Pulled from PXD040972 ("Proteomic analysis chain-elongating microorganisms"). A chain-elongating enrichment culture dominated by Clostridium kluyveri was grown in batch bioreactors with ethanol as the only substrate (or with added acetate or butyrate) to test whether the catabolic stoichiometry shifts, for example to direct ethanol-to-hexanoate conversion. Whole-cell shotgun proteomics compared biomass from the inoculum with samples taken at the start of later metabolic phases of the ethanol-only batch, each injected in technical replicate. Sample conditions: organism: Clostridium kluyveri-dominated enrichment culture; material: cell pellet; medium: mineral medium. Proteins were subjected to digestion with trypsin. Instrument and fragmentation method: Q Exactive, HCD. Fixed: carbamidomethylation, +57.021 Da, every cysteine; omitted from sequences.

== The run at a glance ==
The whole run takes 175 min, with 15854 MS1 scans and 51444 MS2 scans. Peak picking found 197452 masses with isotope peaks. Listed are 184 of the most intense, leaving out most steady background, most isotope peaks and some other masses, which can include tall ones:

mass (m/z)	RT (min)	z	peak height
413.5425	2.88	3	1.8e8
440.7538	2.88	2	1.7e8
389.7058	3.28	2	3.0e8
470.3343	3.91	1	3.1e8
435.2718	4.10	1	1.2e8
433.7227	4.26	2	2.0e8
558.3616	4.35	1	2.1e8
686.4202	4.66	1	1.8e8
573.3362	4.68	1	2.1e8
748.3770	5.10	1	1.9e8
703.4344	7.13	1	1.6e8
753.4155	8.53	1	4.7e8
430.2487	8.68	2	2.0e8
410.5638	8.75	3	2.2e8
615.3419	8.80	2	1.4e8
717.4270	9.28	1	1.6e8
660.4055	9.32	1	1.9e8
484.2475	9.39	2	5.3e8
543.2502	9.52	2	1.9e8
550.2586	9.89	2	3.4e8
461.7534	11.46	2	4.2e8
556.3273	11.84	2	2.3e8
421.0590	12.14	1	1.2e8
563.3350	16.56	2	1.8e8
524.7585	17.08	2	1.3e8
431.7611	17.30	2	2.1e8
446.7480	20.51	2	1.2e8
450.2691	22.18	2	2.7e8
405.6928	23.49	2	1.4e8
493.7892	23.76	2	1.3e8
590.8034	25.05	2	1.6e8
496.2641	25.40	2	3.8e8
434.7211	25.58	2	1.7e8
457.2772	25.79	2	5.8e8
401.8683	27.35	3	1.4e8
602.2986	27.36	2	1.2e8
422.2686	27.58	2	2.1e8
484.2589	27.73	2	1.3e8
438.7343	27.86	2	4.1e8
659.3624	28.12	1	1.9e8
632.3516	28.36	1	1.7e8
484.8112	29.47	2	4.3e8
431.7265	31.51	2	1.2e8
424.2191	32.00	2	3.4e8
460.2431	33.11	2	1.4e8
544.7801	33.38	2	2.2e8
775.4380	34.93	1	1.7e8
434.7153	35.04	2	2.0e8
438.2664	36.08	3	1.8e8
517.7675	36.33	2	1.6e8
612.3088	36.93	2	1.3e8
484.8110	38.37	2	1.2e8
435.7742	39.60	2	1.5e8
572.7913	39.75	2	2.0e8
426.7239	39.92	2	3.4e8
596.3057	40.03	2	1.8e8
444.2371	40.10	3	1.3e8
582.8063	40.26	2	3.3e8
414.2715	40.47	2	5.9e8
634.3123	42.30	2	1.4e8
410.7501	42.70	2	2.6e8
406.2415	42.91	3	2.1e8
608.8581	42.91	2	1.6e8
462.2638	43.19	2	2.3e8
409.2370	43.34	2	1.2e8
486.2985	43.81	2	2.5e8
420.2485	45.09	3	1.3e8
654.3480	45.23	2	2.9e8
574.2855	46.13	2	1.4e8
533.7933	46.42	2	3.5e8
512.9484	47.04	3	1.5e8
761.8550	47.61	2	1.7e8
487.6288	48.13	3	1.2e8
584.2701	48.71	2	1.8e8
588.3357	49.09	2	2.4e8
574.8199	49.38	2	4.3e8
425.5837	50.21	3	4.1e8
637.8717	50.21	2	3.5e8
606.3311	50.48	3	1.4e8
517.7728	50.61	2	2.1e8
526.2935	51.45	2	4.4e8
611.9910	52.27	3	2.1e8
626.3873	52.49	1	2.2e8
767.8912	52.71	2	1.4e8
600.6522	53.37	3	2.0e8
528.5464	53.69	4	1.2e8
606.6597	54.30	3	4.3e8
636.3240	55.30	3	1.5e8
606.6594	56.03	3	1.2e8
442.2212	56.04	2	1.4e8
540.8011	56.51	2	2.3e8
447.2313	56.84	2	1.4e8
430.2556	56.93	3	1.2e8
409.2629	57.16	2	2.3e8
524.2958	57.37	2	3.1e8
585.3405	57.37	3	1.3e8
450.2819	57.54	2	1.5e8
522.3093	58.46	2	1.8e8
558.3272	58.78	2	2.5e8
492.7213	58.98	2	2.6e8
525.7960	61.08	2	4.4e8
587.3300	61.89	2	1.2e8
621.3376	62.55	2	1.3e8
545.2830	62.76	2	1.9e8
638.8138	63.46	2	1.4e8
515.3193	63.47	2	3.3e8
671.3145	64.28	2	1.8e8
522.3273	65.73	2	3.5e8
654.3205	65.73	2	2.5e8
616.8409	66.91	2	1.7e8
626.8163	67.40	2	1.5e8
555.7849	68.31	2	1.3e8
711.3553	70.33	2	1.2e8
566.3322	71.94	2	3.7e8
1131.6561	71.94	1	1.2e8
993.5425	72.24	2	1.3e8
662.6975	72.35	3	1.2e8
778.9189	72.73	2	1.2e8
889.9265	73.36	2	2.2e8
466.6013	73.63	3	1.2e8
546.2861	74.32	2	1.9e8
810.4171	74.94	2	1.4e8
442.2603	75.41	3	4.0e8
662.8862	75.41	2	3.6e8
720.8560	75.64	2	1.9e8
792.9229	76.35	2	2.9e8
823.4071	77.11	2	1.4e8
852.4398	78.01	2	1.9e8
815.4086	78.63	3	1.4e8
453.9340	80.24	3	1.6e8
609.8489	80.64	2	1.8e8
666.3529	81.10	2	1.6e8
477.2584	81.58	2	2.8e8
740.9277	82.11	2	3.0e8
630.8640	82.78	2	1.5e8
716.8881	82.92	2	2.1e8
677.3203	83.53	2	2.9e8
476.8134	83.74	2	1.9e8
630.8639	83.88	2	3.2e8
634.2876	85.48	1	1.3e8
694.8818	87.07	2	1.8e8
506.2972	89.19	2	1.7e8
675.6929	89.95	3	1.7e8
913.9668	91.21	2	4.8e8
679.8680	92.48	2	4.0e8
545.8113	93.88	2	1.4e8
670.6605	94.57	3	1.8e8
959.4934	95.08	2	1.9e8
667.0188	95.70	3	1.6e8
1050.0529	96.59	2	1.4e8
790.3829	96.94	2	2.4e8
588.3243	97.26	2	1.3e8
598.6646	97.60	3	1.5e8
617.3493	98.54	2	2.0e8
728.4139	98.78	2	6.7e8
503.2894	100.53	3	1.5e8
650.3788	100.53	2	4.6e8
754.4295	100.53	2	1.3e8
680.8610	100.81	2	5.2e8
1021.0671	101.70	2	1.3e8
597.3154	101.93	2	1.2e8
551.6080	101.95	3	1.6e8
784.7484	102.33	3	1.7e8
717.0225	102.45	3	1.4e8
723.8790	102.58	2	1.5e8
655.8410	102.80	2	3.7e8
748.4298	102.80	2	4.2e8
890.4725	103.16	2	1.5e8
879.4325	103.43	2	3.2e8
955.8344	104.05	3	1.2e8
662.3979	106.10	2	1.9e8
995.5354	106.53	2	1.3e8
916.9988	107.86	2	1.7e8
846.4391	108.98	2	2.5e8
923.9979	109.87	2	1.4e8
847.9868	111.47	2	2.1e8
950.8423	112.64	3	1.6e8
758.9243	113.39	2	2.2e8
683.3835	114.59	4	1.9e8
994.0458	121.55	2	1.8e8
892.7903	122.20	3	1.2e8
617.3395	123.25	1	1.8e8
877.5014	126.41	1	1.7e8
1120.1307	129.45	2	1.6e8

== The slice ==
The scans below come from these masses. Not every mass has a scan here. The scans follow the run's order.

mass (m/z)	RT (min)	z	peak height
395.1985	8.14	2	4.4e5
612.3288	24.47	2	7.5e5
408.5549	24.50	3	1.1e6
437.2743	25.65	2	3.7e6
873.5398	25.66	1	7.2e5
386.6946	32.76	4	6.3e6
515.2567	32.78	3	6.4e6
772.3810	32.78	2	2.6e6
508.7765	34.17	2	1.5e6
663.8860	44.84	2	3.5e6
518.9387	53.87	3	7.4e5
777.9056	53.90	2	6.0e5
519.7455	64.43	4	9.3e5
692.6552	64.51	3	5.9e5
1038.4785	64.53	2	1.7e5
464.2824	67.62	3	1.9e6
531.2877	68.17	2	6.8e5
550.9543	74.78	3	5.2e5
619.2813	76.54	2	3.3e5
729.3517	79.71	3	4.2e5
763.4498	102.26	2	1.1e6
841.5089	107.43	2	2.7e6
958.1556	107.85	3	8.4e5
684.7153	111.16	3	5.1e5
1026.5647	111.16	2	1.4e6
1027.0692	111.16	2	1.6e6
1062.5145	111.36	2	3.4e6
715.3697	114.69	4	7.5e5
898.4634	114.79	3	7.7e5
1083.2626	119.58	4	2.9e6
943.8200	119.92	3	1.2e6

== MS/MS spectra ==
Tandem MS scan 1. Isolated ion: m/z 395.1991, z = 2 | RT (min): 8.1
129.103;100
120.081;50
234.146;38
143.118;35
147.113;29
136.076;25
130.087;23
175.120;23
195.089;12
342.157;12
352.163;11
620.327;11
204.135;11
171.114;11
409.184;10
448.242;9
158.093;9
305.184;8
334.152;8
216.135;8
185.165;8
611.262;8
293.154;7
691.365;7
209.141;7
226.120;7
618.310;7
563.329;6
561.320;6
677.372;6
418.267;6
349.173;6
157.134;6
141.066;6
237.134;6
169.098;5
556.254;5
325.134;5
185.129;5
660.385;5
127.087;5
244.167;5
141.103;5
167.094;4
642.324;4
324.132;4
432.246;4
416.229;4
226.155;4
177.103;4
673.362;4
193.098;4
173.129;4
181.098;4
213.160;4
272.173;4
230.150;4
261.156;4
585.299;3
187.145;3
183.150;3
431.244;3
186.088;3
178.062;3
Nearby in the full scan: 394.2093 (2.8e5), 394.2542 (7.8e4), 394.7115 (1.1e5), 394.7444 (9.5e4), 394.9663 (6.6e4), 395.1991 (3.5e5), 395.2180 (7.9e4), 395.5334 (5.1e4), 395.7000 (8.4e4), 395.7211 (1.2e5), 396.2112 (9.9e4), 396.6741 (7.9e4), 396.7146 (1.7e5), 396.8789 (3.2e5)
Marked peaks:
- y1, 147.113
- y2, 234.146
- y3, 349.173
- y4, 448.242
- y5, 585.299
- y5(2+), 293.154
- y6, 642.324
- b3, 342.157
- b5, 556.254
- y1-H2O, 129.103
- y1-NH3, 130.087
- y2-H2O, 216.135
- a2, 177.103
- HVD internal, 352.163
- GHVD internal, 409.184
- imm F, 120.081
Ranked matches:
#1 FGHVDSK	99%

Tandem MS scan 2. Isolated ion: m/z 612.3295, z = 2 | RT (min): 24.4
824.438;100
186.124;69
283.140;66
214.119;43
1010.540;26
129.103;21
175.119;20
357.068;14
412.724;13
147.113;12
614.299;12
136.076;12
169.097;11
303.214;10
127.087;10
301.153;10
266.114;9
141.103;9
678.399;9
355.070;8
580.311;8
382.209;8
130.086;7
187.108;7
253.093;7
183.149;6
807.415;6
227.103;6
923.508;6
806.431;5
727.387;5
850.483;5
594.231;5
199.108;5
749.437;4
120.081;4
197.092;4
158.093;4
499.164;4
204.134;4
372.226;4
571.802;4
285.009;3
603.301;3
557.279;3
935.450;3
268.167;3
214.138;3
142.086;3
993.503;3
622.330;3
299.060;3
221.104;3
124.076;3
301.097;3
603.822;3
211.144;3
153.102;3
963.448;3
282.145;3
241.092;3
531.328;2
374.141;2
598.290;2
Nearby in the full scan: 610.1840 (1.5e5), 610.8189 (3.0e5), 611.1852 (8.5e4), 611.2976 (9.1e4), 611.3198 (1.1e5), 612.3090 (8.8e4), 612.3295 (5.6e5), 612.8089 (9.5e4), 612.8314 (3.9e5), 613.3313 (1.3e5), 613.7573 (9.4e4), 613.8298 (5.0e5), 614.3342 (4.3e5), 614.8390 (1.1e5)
Marked peaks:
- y1, 175.119
- y5, 557.279
- y6, 614.299
- y7, 727.387
- y8, 824.438
- y8(2+), 412.724
- y9, 923.508
- y10, 1010.540
- b2, 214.119
- b3, 301.153
- y1-NH3, 158.093
- y8-H2O, 806.431
- y8-NH3, 807.415
- y10-NH3, 993.503
- b2-NH3, 197.092
- b3-H2O, 283.140
- b4-H2O, 382.209
- a2, 186.124
- precursor-NH3(2+), 603.822
- VS-H2O internal, 169.097
- PL-CO internal, 183.149
- VS internal, 187.108
- PL internal, 211.144
- PLG internal, 268.167
Ranked matches:
#1 NVSVPLGSSAHR	99%

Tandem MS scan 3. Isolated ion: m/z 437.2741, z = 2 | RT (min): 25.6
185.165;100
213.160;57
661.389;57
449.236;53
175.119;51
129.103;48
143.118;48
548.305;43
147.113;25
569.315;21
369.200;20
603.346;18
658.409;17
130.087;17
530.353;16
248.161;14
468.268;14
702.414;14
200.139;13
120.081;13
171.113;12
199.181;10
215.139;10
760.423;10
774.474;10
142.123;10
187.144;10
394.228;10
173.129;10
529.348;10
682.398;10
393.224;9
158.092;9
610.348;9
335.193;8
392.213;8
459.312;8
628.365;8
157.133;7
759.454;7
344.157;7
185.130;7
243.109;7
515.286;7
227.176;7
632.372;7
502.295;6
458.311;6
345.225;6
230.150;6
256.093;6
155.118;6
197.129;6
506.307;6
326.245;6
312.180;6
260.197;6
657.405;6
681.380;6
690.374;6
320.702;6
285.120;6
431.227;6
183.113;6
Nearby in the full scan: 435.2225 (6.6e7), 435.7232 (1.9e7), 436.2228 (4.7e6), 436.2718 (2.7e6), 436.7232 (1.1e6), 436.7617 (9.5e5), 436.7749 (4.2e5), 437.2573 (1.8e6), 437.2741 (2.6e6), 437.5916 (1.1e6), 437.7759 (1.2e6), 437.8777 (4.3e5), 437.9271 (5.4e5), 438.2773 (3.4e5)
Marked peaks:
- y1, 147.113
- y2, 248.161
- y3, 335.193
- y4, 392.213
- y5, 449.236
- y6, 548.305
- y7, 661.389
- y8, 774.474
- b2, 213.160
- b3, 326.245
- y1-H2O, 129.103
- y1-NH3, 130.087
- y2-H2O, 230.150
- y5-H2O, 431.227
- a2, 185.165
- LL-CO internal, 199.181
- LL internal, 227.176
Ranked matches:
#1 VLLVGGSTK	99%

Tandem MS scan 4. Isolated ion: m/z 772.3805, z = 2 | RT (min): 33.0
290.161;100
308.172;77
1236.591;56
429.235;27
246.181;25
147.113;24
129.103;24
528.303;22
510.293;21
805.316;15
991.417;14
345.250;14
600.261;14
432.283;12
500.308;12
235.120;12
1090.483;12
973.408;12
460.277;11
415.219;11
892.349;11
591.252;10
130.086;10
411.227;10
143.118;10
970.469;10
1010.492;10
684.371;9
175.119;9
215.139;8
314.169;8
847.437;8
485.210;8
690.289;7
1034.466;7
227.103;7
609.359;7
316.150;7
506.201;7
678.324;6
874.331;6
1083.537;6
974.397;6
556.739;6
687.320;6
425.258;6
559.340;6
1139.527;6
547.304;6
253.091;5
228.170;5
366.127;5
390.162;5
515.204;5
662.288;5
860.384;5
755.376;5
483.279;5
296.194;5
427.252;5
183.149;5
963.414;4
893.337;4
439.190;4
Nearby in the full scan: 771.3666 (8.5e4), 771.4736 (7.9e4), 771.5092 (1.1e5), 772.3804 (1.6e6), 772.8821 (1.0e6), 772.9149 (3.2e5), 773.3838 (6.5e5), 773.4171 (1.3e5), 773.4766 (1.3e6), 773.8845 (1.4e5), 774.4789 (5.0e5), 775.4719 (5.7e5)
Marked peaks:
- y1, 147.113
- y2, 246.181
- y3, 345.250
- y4, 432.283
- y5, 547.304
- y6, 684.371
- y7, 847.437
- y8, 1010.492
- y9, 1139.527
- y10, 1236.591
- y11(2+), 687.320
- b3, 308.172
- b7, 860.384
- b9(2+), 556.739
- b10(2+), 600.261
- y1-H2O, 129.103
- y1-NH3, 130.086
- y2-H2O, 228.170
- y7-H2O(2+), 415.219
- y11-H2O(2+), 678.324
- b3-H2O, 290.161
- b10-H2O(2+), 591.252
- a2, 143.118
- PE internal, 227.103
- HP internal, 235.120
- HD internal, 253.091
- HDSV internal, 439.190
- PEYYH internal, 690.289
- PEYYHD internal, 805.316
Ranked matches:
#1 GIHPEYYHDSVVK	99%

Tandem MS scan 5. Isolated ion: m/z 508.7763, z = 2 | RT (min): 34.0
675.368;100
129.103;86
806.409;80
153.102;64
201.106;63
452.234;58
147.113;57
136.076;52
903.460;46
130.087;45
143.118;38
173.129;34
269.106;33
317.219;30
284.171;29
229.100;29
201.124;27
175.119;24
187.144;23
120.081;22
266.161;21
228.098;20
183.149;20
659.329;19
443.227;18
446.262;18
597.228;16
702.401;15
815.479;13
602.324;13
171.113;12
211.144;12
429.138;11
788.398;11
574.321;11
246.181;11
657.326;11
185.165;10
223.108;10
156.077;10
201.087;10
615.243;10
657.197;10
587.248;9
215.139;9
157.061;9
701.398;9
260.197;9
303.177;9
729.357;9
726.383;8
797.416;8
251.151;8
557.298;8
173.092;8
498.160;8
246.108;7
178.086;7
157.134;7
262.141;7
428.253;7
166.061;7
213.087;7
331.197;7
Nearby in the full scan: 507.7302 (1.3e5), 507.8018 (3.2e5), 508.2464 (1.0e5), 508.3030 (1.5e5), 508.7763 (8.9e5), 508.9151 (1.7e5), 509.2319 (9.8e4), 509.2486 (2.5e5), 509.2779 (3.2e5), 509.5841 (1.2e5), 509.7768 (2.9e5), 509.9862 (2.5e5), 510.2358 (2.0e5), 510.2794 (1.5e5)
Marked peaks:
- y1, 147.113
- y2, 260.197
- y3, 317.219
- y4, 446.262
- y5, 574.321
- y6, 675.368
- y7, 806.409
- y8, 903.460
- y8(2+), 452.234
- b2, 211.144
- y1-H2O, 129.103
- y1-NH3, 130.087
- y4-H2O, 428.253
- y5-NH3, 557.298
- y7-H2O, 788.398
- a2, 183.149
- PMTQE internal, 587.248
Ranked matches:
#1 IPMTQEGLK	99%

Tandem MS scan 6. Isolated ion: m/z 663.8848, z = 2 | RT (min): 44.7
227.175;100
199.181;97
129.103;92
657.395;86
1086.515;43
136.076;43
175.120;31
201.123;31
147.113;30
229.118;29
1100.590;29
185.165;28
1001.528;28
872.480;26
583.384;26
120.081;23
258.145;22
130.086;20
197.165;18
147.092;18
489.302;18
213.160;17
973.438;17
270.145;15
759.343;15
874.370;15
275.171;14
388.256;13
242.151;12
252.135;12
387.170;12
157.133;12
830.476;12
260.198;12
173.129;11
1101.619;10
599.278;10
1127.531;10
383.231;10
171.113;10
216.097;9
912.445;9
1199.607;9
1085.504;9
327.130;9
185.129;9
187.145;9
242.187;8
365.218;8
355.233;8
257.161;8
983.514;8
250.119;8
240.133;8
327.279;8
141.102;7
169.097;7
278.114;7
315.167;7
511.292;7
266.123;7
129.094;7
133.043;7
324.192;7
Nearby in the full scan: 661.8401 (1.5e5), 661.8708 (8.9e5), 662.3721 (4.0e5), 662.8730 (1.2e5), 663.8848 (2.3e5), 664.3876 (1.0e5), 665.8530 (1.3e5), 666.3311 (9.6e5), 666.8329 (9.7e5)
Marked peaks:
- y1, 147.113
- y2, 275.171
- y3, 388.256
- y4, 489.302
- y6, 657.395
- y8, 872.480
- y9, 1001.528
- y10, 1100.590
- b2, 227.175
- y1-H2O, 129.103
- y1-NH3, 130.086
- y2-H2O, 257.161
- y2-NH3, 258.145
- y9-H2O, 983.514
- a2, 199.181
- PAT-H2O internal, 252.135
- PAT internal, 270.145
- PATI internal, 383.231
Ranked matches:
#1 LLVESQPATIQK	99%

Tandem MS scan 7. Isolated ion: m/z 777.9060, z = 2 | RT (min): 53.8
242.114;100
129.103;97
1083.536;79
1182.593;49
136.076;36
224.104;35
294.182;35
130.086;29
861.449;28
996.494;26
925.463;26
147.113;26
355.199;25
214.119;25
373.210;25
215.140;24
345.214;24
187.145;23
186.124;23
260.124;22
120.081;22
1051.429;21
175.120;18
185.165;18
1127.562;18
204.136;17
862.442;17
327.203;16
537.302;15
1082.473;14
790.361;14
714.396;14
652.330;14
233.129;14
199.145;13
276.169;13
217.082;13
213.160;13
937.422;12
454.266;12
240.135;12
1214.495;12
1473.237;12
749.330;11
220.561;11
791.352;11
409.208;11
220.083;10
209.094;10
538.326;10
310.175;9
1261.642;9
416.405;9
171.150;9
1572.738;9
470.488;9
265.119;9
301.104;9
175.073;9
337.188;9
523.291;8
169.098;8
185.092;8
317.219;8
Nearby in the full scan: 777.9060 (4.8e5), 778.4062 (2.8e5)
Marked peaks:
- y1, 147.113
- y2, 294.182
- y3, 409.208
- y4, 537.302
- y5, 652.330
- y8, 925.463
- y9, 996.494
- y10, 1083.536
- y11, 1182.593
- b3, 260.124
- b4, 373.210
- b13, 1261.642
- y1-H2O, 129.103
- y1-NH3, 130.086
- y2-H2O, 276.169
- b3-H2O, 242.114
- b4-H2O, 355.199
- b5-H2O, 454.266
- a4, 345.214
- SS internal, 175.073
- LV-CO internal, 185.165
- TL-CO internal, 187.145
- LV internal, 213.160
- TL internal, 215.140
- imm F, 120.081
Ranked matches:
#1 GTTLVSASSVDKDFK	99%

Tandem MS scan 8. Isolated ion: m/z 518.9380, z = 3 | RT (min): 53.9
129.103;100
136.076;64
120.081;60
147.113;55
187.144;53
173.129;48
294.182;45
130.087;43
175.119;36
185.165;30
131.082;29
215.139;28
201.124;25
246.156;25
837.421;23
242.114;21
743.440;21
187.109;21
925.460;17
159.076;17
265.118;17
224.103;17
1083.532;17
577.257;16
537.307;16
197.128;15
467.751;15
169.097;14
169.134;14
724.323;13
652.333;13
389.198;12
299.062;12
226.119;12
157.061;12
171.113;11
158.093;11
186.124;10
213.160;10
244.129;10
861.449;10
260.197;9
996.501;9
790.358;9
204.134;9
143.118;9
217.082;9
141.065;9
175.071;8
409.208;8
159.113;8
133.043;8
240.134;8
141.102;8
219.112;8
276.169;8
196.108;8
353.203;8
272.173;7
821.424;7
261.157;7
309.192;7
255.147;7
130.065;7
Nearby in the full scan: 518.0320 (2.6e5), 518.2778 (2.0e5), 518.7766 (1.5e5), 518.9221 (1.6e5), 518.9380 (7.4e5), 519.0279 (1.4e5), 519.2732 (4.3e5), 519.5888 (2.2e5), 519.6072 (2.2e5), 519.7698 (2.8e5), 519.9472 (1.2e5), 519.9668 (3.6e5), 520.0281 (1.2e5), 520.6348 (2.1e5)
Same neutral mass as scan 7, at another charge and at about the same time. The peaks in common include scan 7's y1, y2, y3, y4, y5, y8, y9 and y10.
Marked peaks:
- y1, 147.113
- y2, 294.182
- y3, 409.208
- y4, 537.307
- y5, 652.333
- y8, 925.460
- y9, 996.501
- y10, 1083.532
- b2, 159.076
- y1-H2O, 129.103
- y1-NH3, 130.087
- y2-H2O, 276.169
- b2-H2O, 141.065
- b3-H2O, 242.114
- a2, 131.082
- imm F, 120.081
Ranked matches:
#1 GTTLVSASSVDKDFK	99%

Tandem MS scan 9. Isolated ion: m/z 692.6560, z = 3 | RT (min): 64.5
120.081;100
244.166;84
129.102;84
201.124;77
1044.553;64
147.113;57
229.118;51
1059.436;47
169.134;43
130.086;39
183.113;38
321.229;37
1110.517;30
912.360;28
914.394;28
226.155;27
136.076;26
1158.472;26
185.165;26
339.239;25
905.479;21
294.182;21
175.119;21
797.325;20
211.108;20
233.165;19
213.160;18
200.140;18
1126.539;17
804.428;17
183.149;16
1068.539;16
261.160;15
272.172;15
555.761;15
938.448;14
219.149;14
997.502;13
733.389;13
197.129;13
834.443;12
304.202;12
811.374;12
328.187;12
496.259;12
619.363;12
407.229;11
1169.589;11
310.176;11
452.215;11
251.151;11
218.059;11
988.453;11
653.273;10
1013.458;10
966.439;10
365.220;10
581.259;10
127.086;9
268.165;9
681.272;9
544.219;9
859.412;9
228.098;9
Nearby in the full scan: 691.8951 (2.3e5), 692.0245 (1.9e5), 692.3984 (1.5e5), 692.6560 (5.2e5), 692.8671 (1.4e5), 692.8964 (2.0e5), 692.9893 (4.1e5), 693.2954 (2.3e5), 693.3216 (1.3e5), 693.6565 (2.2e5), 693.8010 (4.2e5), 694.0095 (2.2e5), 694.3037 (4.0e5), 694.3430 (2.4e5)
Marked peaks:
- y1, 147.113
- y2, 294.182
- y3, 365.220
- y3(2+), 183.113
- y4, 496.259
- y8, 914.394
- y9, 1013.458
- y10, 1110.517
- y10(2+), 555.761
- b9, 966.439
- y1-H2O, 129.102
- y1-NH3, 130.086
- b3-H2O, 268.165
- b8-H2O, 811.374
- a9, 938.448
- imm F, 120.081
Ranked matches:
#1 ATLHDGSFHPVDSSEMAFK	90%

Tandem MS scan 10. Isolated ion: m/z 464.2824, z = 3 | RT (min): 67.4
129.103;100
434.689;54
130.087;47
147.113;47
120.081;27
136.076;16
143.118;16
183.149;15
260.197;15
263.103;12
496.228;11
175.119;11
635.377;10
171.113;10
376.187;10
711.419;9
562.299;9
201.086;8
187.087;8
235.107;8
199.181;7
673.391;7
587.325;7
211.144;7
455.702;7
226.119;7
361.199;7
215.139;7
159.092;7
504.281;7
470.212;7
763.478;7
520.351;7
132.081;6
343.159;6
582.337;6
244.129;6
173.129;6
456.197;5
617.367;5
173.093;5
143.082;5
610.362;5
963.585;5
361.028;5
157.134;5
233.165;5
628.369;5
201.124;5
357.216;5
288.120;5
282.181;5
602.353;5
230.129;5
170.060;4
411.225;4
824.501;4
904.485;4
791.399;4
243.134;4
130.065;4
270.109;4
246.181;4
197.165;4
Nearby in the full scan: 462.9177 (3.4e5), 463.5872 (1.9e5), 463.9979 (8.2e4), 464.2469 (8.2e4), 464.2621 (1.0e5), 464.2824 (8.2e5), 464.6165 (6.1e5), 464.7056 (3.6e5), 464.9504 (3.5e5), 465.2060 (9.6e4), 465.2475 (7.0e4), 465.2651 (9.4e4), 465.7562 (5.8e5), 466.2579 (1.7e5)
Marked peaks:
- y1, 147.113
- y2, 260.197
- y10(2+), 582.337
- y1-H2O, 129.103
- y1-NH3, 130.087
- b2-NH3, 211.144
- b3-NH3, 282.181
- b6-NH3, 610.362
- imm Y, 136.076
Ranked matches:
#1 KVASQIIDYLIK	70%
#2 other	30%

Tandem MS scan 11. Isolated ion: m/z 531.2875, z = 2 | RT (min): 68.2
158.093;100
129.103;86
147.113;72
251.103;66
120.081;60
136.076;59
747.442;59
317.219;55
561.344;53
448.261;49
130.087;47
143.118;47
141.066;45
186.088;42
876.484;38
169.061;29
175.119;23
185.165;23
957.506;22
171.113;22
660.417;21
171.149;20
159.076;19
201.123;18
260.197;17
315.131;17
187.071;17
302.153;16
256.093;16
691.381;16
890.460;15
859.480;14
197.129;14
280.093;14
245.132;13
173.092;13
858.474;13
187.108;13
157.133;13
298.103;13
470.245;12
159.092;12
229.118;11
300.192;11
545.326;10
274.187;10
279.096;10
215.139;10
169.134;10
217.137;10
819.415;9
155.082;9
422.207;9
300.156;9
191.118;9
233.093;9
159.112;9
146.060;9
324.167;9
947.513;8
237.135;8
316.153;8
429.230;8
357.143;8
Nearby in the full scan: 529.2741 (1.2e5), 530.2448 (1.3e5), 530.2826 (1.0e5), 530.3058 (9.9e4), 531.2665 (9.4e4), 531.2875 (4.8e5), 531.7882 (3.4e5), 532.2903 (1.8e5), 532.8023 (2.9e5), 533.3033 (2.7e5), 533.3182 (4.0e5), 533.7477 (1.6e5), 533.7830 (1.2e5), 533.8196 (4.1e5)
Marked peaks:
- y1, 147.113
- y2, 260.197
- y3, 317.219
- y4, 448.261
- y5, 561.344
- y6, 660.417
- y7, 747.442
- y8, 876.484
- b2, 186.088
- b3, 315.131
- y1-H2O, 129.103
- y1-NH3, 130.087
- y3-NH3, 300.192
- y8-H2O, 858.474
- b2-NH3, 169.061
- b3-NH3, 298.103
- a2, 158.093
- GI-CO internal, 143.118
- SV-CO internal, 159.112
- GI internal, 171.113
- SV internal, 187.108
- LM-CO internal, 217.137
- LM internal, 245.132
- LMG internal, 302.153
- ESV internal, 316.153
- y8-H2O+i, 859.480
Ranked matches:
#1 NAESVLMGIK	99%

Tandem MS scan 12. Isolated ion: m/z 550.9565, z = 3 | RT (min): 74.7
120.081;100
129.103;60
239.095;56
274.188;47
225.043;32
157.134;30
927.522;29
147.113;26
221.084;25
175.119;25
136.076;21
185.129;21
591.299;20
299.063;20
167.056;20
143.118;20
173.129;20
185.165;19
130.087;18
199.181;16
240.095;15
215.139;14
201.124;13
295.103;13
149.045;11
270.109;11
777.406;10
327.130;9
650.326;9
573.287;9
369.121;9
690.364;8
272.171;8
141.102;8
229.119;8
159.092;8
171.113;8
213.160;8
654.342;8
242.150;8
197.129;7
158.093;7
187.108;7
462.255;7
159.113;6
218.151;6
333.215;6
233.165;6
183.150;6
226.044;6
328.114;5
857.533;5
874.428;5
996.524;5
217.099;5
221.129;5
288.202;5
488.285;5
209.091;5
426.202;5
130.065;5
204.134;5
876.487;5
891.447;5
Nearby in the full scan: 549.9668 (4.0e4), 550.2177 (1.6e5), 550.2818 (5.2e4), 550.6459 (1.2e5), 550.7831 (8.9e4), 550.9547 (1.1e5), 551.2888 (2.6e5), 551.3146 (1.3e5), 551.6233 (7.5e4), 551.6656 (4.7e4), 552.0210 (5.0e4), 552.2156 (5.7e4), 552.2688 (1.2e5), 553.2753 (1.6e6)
Marked peaks:
- y1, 147.113
- y3, 333.215
- y4, 462.255
- y5, 591.299
- y6, 690.364
- y7, 777.406
- y8, 891.447
- b2(2+), 158.093
- y1-H2O, 129.103
- y1-NH3, 130.087
- y5-H2O, 573.287
- y8-NH3, 874.428
- imm F, 120.081
- imm W, 159.092
Ranked matches:
#1 KWLQGFNSVEESVK	99%

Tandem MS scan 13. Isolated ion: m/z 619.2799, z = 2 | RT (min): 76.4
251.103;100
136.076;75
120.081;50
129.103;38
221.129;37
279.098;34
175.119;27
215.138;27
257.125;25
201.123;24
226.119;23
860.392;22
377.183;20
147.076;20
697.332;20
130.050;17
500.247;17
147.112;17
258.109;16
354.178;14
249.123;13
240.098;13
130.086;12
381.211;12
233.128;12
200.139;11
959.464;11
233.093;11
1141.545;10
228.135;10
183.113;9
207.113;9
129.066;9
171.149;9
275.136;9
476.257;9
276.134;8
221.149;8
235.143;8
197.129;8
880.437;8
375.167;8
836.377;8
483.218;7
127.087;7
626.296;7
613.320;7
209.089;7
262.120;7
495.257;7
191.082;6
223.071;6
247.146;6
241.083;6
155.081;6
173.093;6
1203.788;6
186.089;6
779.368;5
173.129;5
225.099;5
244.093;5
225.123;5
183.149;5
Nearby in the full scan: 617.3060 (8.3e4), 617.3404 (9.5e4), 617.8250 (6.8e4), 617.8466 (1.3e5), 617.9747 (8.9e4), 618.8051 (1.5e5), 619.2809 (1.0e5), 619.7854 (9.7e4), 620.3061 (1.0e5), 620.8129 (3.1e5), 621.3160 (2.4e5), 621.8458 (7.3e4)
Marked peaks:
- y1, 147.112
- y3, 381.211
- y4, 495.257
- y5, 626.296
- y6, 697.332
- y7, 860.392
- y8, 959.464
- b2, 279.098
- y1-H2O, 129.103
- y1-NH3, 130.086
- a2, 251.103
- imm F, 120.081
- imm Y, 136.076
Ranked matches:
#1 DYVYAMNSFK	99%

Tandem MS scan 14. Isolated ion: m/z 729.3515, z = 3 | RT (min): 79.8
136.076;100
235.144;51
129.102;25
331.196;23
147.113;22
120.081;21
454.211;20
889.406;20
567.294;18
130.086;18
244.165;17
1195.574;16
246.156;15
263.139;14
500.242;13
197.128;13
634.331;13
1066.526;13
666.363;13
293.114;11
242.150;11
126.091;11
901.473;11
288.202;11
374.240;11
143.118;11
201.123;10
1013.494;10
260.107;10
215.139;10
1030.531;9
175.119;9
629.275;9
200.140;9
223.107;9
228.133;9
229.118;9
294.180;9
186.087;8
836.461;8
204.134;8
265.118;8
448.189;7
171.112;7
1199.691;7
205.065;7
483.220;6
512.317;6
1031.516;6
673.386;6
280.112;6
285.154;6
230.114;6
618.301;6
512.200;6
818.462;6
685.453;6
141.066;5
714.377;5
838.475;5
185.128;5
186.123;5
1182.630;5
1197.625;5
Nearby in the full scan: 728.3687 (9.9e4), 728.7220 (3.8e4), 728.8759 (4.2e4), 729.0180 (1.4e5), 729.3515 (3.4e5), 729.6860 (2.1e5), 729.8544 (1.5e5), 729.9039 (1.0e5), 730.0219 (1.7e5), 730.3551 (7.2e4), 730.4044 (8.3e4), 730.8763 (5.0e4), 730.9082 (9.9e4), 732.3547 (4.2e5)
Marked peaks:
- y1, 147.113
- y2, 244.165
- y3, 331.196
- y6, 673.386
- y8, 901.473
- b5, 500.242
- y1-H2O, 129.102
- y1-NH3, 130.086
- y9-NH3, 1013.494
- b5-NH3, 483.220
- imm Y, 136.076
Ranked matches:
#1 SGQNLYSYEIENNTQISPK as its M+1 isotope	90%

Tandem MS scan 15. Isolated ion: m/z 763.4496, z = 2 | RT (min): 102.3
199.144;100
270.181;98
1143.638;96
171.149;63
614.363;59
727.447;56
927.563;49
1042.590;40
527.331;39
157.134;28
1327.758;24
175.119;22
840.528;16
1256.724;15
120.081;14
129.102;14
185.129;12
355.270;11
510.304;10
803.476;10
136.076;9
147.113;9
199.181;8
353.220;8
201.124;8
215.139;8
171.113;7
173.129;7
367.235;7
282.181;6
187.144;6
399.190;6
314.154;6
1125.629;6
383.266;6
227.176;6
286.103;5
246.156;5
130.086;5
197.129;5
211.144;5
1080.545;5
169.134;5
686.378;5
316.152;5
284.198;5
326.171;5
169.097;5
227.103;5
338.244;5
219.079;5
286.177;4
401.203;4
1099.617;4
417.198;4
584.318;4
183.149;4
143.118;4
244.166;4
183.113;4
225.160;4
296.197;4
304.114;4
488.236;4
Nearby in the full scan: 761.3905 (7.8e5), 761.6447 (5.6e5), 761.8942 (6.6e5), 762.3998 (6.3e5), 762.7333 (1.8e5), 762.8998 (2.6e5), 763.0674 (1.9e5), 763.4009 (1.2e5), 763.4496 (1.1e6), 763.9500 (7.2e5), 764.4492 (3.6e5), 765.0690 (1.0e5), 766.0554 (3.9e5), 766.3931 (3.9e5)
Marked peaks:
- y1, 175.119
- y2, 246.156
- y5, 527.331
- y6, 614.363
- y7, 727.447
- y8, 840.528
- y9, 927.563
- y10, 1042.590
- y11, 1143.638
- y12, 1256.724
- y13, 1327.758
- b2, 199.144
- b3, 270.181
- b4, 383.266
- b7, 686.378
- y5-NH3, 510.304
- y11-H2O, 1125.629
- a2, 171.149
- a4, 355.270
- VA-CO internal, 143.118
- AI-CO internal, 157.134
- VA internal, 171.113
- SL-CO internal, 173.129
- SL-H2O internal, 183.113
- PL-CO internal, 183.149
- AI internal, 185.129
- IT-CO internal, 187.144
- IT-H2O internal, 197.129
- LL-CO internal, 199.181
- SL internal, 201.124
- PL internal, 211.144
- IT internal, 215.139
- LL internal, 227.176
- PLA internal, 282.181
- VAI internal, 284.198
- TDS-H2O internal, 286.103
- AIT internal, 286.177
- TDS internal, 304.114
- DSL internal, 316.152
- PLAA internal, 353.220
- AITD internal, 401.203
- ITDS internal, 417.198
Ranked matches:
#1 VVAITDSLLSPLAAR	99%

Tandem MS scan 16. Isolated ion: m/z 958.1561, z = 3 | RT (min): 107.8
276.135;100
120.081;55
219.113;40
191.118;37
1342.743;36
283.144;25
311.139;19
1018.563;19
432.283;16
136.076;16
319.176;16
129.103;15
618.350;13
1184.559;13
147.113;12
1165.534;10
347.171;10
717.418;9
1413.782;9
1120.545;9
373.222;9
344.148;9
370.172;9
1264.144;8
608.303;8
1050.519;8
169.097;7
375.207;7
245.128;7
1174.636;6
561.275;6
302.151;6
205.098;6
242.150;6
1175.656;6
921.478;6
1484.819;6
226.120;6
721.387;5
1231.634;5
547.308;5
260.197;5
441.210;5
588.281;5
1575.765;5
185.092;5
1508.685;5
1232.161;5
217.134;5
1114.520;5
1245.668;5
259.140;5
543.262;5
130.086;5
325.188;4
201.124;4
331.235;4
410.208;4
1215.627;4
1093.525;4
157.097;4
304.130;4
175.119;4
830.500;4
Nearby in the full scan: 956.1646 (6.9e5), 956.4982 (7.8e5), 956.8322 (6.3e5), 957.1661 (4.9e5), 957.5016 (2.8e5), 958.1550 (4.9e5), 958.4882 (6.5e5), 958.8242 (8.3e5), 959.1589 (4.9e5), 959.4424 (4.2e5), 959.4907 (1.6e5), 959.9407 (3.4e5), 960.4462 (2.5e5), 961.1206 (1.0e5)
Marked peaks:
- y1, 147.113
- y2, 260.197
- y3, 331.235
- y4, 432.283
- y5, 547.308
- y6, 618.350
- y7, 717.418
- y8, 830.500
- y10, 1018.563
- y14, 1342.743
- y15, 1413.782
- y16, 1484.819
- b2, 219.113
- b3, 276.135
- b4, 347.171
- b7, 588.281
- y1-H2O, 129.103
- y1-NH3, 130.086
- a2, 191.118
- a4, 319.176
- GV internal, 157.097
- AP internal, 169.097
- PS internal, 185.092
- FG internal, 205.098
- GAP internal, 226.120
- PAGV internal, 325.188
- PSGQ internal, 370.172
- PSGQA internal, 441.210
- imm F, 120.081
Ranked matches:
#1 AFGAPSGQAFGIM(+15.99)HAAPAGVGMIVADTALK	98%

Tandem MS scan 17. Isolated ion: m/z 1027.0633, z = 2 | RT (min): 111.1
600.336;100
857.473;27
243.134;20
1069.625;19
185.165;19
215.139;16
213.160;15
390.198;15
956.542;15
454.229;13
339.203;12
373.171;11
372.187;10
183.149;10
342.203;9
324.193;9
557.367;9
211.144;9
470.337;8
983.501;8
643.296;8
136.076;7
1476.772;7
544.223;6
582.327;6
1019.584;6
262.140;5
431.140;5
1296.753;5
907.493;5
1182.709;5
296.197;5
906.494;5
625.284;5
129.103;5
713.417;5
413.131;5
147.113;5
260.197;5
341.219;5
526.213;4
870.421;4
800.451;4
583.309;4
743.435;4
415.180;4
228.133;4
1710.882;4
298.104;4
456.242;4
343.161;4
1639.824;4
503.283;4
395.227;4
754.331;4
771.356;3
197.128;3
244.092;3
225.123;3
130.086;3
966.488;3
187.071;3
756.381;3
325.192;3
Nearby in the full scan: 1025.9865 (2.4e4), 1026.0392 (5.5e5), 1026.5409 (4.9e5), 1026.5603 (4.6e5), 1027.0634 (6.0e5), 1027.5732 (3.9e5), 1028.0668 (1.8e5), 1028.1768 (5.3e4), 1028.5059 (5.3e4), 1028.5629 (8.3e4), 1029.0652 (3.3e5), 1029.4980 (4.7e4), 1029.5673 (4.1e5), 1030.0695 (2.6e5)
Marked peaks:
- y1, 147.113
- y2, 262.140
- y3, 390.198
- y4, 503.283
- y5, 600.336
- y6, 713.417
- y7, 800.451
- y8, 857.473
- y9, 956.542
- y10, 1069.625
- y11, 1182.709
- y12, 1296.753
- b2, 213.160
- b3, 342.203
- b6, 643.296
- b7, 756.381
- b8, 870.421
- b9, 983.501
- y1-H2O, 129.103
- y1-NH3, 130.086
- y3-H2O, 372.187
- y3-NH3, 373.171
- y5-H2O, 582.327
- y5-NH3, 583.309
- b3-H2O, 324.193
- b6-H2O, 625.284
- a2, 185.165
- IP-CO internal, 183.149
- EG internal, 187.071
- IP internal, 211.144
- IE-CO internal, 215.139
- IE-H2O internal, 225.123
- LN internal, 228.133
- IE internal, 243.134
- QD internal, 244.092
- PIQ internal, 339.203
- LNI internal, 341.219
- DLN internal, 343.161
- GEDL internal, 415.180
- EGED internal, 431.140
- PIQD internal, 454.229
- DLNI internal, 456.242
Ranked matches:
#1 VIEGEDLNILVGSIPIQDK as its M+1 isotope	99%

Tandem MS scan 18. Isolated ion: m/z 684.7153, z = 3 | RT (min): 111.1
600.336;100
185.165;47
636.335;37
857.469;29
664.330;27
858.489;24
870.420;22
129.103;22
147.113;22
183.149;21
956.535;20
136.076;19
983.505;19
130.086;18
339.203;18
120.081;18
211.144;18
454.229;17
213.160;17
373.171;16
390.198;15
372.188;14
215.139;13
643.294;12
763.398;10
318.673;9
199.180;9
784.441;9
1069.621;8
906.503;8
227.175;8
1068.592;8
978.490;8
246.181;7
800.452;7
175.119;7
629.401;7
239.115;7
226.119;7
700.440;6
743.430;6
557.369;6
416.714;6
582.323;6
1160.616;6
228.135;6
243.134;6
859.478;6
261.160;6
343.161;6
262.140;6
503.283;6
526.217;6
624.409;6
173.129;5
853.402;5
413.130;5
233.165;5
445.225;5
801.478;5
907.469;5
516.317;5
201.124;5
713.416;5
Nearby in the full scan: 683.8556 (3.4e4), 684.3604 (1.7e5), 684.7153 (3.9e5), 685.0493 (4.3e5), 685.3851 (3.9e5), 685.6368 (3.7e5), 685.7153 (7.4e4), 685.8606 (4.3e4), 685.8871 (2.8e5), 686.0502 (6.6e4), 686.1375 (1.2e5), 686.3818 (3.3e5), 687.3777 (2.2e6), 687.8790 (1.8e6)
Marked peaks:
- y1, 147.113
- y2, 262.140
- y3, 390.198
- y4, 503.283
- y5, 600.336
- y6, 713.416
- y7, 800.452
- y8, 857.469
- y9, 956.535
- y10, 1069.621
- b2, 213.160
- b6, 643.294
- b8, 870.420
- b9, 983.505
- y1-H2O, 129.103
- y1-NH3, 130.086
- y3-H2O, 372.188
- y3-NH3, 373.171
- y5-H2O, 582.323
- a2, 185.165
- SI-CO internal, 173.129
- IP-CO internal, 183.149
- IL-CO internal, 199.180
- SI internal, 201.124
- IP internal, 211.144
- IE-CO internal, 215.139
- IL internal, 227.175
- LN internal, 228.135
- IE internal, 243.134
- PIQ internal, 339.203
- DLN internal, 343.161
- PIQD internal, 454.229
Ranked matches:
#1 VIEGEDLNILVGSIPIQDK	99%

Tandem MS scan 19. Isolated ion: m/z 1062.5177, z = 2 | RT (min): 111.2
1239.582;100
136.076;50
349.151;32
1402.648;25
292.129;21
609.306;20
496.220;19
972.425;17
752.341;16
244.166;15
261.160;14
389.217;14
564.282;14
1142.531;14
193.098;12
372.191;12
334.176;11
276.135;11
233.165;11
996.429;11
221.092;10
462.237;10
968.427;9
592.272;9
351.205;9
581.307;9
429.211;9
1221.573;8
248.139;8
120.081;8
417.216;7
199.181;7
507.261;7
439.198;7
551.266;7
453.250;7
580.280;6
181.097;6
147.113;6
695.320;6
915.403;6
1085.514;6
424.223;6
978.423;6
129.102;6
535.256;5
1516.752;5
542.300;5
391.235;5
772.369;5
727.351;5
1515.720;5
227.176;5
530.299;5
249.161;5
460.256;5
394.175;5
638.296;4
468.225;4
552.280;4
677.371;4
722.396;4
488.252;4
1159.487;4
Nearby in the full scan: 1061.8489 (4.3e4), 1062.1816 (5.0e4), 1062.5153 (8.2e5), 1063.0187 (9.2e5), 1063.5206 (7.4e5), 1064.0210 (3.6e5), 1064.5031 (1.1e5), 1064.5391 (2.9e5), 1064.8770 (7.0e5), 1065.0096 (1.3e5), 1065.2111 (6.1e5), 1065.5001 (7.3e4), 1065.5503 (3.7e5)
Marked peaks:
- y1, 147.113
- y2, 244.166
- y3, 391.235
- y4, 551.266
- y5, 638.296
- y6, 695.320
- y7, 752.341
- y8, 915.403
- y9, 972.425
- y10, 1085.514
- y11, 1142.531
- y12, 1239.582
- y13, 1402.648
- y14, 1515.720
- b3, 334.176
- b4, 462.237
- b5, 609.306
- b6, 722.396
- y1-H2O, 129.102
- y12-H2O, 1221.573
- b5-NH3, 592.272
- a5, 581.307
- GY-CO internal, 193.098
- GY internal, 221.092
- FI-CO internal, 233.165
- QF-CO internal, 248.139
- FI internal, 261.160
- QF internal, 276.135
- YQ internal, 292.129
- GYQ internal, 349.151
- QFI internal, 389.217
- FIY internal, 424.223
- YQF internal, 439.198
- PGLGY internal, 488.252
- GYQF internal, 496.220
- YQFI internal, 552.280
- imm F, 120.081
- imm Y, 136.076
Ranked matches:
#1 IGYQFIYPGLGYGGSCFPK	99%

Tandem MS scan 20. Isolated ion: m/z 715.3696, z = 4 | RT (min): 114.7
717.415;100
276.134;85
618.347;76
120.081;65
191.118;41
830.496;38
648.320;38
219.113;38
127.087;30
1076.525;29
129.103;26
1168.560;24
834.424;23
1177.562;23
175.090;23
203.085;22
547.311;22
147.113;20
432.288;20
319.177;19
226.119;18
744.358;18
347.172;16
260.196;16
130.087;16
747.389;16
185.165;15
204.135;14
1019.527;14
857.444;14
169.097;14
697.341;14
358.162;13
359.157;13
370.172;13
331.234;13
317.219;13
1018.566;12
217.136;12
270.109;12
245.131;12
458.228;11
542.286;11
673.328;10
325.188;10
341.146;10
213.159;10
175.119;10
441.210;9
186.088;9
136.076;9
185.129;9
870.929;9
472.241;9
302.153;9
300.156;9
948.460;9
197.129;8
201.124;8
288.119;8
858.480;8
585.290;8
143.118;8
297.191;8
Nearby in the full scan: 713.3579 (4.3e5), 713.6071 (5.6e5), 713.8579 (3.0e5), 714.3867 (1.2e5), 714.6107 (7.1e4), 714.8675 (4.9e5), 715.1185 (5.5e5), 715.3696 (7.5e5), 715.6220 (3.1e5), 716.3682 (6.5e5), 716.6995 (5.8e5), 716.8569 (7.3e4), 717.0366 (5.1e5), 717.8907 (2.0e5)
Marked peaks:
- y1, 147.113
- y2, 260.196
- y3, 331.234
- y4, 432.288
- y5, 547.311
- y6, 618.347
- y7, 717.415
- y8, 830.496
- y10, 1018.566
- b2, 219.113
- b3, 276.134
- b4, 347.172
- b21(2+), 948.460
- y1-H2O, 129.103
- y1-NH3, 130.087
- a2, 191.118
- a4, 319.177
- AP internal, 169.097
- AL internal, 185.129
- IV-CO internal, 185.165
- GQ internal, 186.088
- IV internal, 213.159
- IM-CO internal, 217.136
- GAP internal, 226.119
- IM internal, 245.131
- ADT-H2O internal, 270.109
- ADT internal, 288.119
- GIM internal, 302.153
- PAGV internal, 325.188
- ADTA internal, 359.157
- PSGQ internal, 370.172
- PSGQA internal, 441.210
- imm F, 120.081
Ranked matches:
#1 AFGAPSGQAFGIMHAAPAGVGMIVADTALK as its M+2 isotope	90%

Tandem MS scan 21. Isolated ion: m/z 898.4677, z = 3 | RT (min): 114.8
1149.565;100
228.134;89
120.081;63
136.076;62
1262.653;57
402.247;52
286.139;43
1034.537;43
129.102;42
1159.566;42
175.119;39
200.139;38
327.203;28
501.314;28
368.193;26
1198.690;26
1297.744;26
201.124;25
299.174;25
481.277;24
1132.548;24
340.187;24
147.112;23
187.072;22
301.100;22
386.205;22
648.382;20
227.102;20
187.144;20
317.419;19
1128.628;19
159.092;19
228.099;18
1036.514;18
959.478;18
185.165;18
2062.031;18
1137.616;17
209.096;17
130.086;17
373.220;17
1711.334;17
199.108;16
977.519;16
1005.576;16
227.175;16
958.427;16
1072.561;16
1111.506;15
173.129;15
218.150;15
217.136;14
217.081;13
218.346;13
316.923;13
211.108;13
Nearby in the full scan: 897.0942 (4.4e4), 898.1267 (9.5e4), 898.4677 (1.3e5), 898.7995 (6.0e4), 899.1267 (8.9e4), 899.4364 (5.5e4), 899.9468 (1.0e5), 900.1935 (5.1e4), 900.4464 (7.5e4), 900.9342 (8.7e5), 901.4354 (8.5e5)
Marked peaks:
- y1, 175.119
- y3, 402.247
- y4, 501.314
- y5, 648.382
- y8, 977.519
- y9, 1034.537
- y10, 1149.565
- y11, 1262.653
- b2, 228.134
- b3, 327.203
- b9, 959.478
- b10, 1072.561
- y10-NH3, 1132.548
- b2-NH3, 211.108
- a2, 200.139
- VT-CO internal, 173.129
- VT internal, 201.124
- TD internal, 217.081
- LL internal, 227.175
- LN(+0.98)G internal, 286.139
- imm F, 120.081
Ranked matches:
#1 LNVTDDSLTISGTLLN(+0.98)GSNQFVLNR as its M+1 isotope	90%

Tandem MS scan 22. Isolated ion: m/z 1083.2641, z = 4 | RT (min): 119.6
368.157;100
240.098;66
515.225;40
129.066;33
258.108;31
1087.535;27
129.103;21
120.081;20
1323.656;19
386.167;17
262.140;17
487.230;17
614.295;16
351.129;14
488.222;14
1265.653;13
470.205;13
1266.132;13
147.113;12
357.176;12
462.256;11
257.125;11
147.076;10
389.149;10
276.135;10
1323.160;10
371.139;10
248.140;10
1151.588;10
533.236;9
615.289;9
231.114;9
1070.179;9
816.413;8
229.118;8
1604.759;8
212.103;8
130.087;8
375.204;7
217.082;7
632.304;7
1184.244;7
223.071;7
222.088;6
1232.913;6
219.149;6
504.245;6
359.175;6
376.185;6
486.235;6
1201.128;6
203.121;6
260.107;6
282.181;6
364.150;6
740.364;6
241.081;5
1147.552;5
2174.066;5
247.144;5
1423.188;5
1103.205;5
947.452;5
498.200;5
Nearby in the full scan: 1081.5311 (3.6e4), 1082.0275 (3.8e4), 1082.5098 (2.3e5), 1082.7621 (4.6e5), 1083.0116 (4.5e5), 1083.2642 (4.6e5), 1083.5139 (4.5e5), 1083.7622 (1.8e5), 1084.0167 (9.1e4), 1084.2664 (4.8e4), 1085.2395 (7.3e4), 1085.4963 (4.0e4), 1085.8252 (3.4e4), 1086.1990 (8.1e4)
Marked peaks:
- y1, 147.113
- y10(2+), 615.289
- y12(2+), 740.364
- b2, 260.107
- y1-H2O, 129.103
- y1-NH3, 130.087
- imm F, 120.081
Ranked matches:
#1 QMFNMM(+15.99)EPEVQVYPHRIAFNCLPHIDVFLDNDYTK as its M+2 isotope	25%
#2 QMFNM(+15.99)MEPEVQVYPHRIAFNCLPHIDVFLDNDYTK as its M+2 isotope	25%
#3 other	50%

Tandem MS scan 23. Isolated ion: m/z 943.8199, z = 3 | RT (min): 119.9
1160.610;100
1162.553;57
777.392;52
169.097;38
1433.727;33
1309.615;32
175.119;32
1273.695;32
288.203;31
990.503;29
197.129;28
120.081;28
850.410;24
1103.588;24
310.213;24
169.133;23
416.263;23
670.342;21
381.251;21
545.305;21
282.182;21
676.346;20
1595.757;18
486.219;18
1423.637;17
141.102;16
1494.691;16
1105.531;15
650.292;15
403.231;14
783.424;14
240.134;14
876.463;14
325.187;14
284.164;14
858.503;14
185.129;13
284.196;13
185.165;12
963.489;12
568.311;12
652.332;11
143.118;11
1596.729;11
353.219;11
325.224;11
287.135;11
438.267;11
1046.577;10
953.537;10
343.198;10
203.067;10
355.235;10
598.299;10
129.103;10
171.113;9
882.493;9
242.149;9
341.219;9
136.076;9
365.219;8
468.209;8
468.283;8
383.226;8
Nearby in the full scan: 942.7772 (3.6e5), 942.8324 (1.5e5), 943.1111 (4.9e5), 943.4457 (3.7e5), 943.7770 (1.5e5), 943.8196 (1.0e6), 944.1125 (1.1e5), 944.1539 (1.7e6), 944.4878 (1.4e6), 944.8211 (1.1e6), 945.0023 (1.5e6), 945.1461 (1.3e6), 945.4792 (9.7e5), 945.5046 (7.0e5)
Marked peaks:
- y1, 175.119
- y2, 288.203
- y3, 416.263
- y4, 545.305
- y5, 676.346
- y6, 777.392
- y7, 876.463
- y8, 990.503
- y9, 1105.531
- y10, 1162.553
- y11, 1309.615
- y13, 1494.691
- y14, 1595.757
- b2, 203.067
- b5, 486.219
- b7, 670.342
- b8, 783.424
- b9, 882.493
- b10, 953.537
- b5-H2O, 468.209
- b7-H2O, 652.332
- AP-CO internal, 141.102
- VA-CO internal, 143.118
- AP internal, 169.097
- PV-CO internal, 169.133
- VA internal, 171.113
- IA internal, 185.129
- PV internal, 197.129
- APA internal, 240.134
- QL internal, 242.149
- PAI internal, 282.182
- VIA internal, 284.196
- TGQ internal, 287.135
- PVI internal, 310.213
- AITG internal, 343.198
- APAI internal, 353.219
- AIVA internal, 355.235
- PVIA internal, 381.251
- PAIT internal, 383.226
- PAITGQ internal, 568.311
- imm F, 120.081
Ranked matches:
#1 SDSPVIAIVAPAITGQFGDNVTMEQLR	99%

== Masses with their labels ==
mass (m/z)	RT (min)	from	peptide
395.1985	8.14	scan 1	FGHVDSK
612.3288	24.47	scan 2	NVSVPLGSSAHR
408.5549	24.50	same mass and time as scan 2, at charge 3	NVSVPLGSSAHR
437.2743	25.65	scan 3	VLLVGGSTK
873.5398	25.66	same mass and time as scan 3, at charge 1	VLLVGGSTK
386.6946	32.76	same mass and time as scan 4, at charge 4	GIHPEYYHDSVVK
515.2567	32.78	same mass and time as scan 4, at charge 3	GIHPEYYHDSVVK
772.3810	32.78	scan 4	GIHPEYYHDSVVK
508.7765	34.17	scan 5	IPMTQEGLK
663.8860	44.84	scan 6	LLVESQPATIQK
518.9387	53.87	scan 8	GTTLVSASSVDKDFK
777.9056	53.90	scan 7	GTTLVSASSVDKDFK
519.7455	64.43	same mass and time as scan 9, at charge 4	ATLHDGSFHPVDSSEMAFK
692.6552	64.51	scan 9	ATLHDGSFHPVDSSEMAFK
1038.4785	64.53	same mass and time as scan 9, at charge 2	ATLHDGSFHPVDSSEMAFK
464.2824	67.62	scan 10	KVASQIIDYLIK (uncertain)
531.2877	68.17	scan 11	NAESVLMGIK
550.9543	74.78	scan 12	KWLQGFNSVEESVK
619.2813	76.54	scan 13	DYVYAMNSFK
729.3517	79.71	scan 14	SGQNLYSYEIENNTQISPK as its M+1 isotope
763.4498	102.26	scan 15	VVAITDSLLSPLAAR
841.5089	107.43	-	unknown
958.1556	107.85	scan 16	AFGAPSGQAFGIM(+15.99)HAAPAGVGMIVADTALK
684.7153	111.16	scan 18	VIEGEDLNILVGSIPIQDK
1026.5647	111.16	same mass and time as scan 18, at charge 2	VIEGEDLNILVGSIPIQDK
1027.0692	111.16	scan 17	VIEGEDLNILVGSIPIQDK as its M+1 isotope
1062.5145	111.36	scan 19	IGYQFIYPGLGYGGSCFPK
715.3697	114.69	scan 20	AFGAPSGQAFGIMHAAPAGVGMIVADTALK as its M+2 isotope
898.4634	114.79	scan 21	LNVTDDSLTISGTLLN(+0.98)GSNQFVLNR as its M+1 isotope
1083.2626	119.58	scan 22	QMFNMM(+15.99)EPEVQVYPHRIAFNCLPHIDVFLDNDYTK as its M+2 isotope (only a guess)
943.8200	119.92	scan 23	SDSPVIAIVAPAITGQFGDNVTMEQLR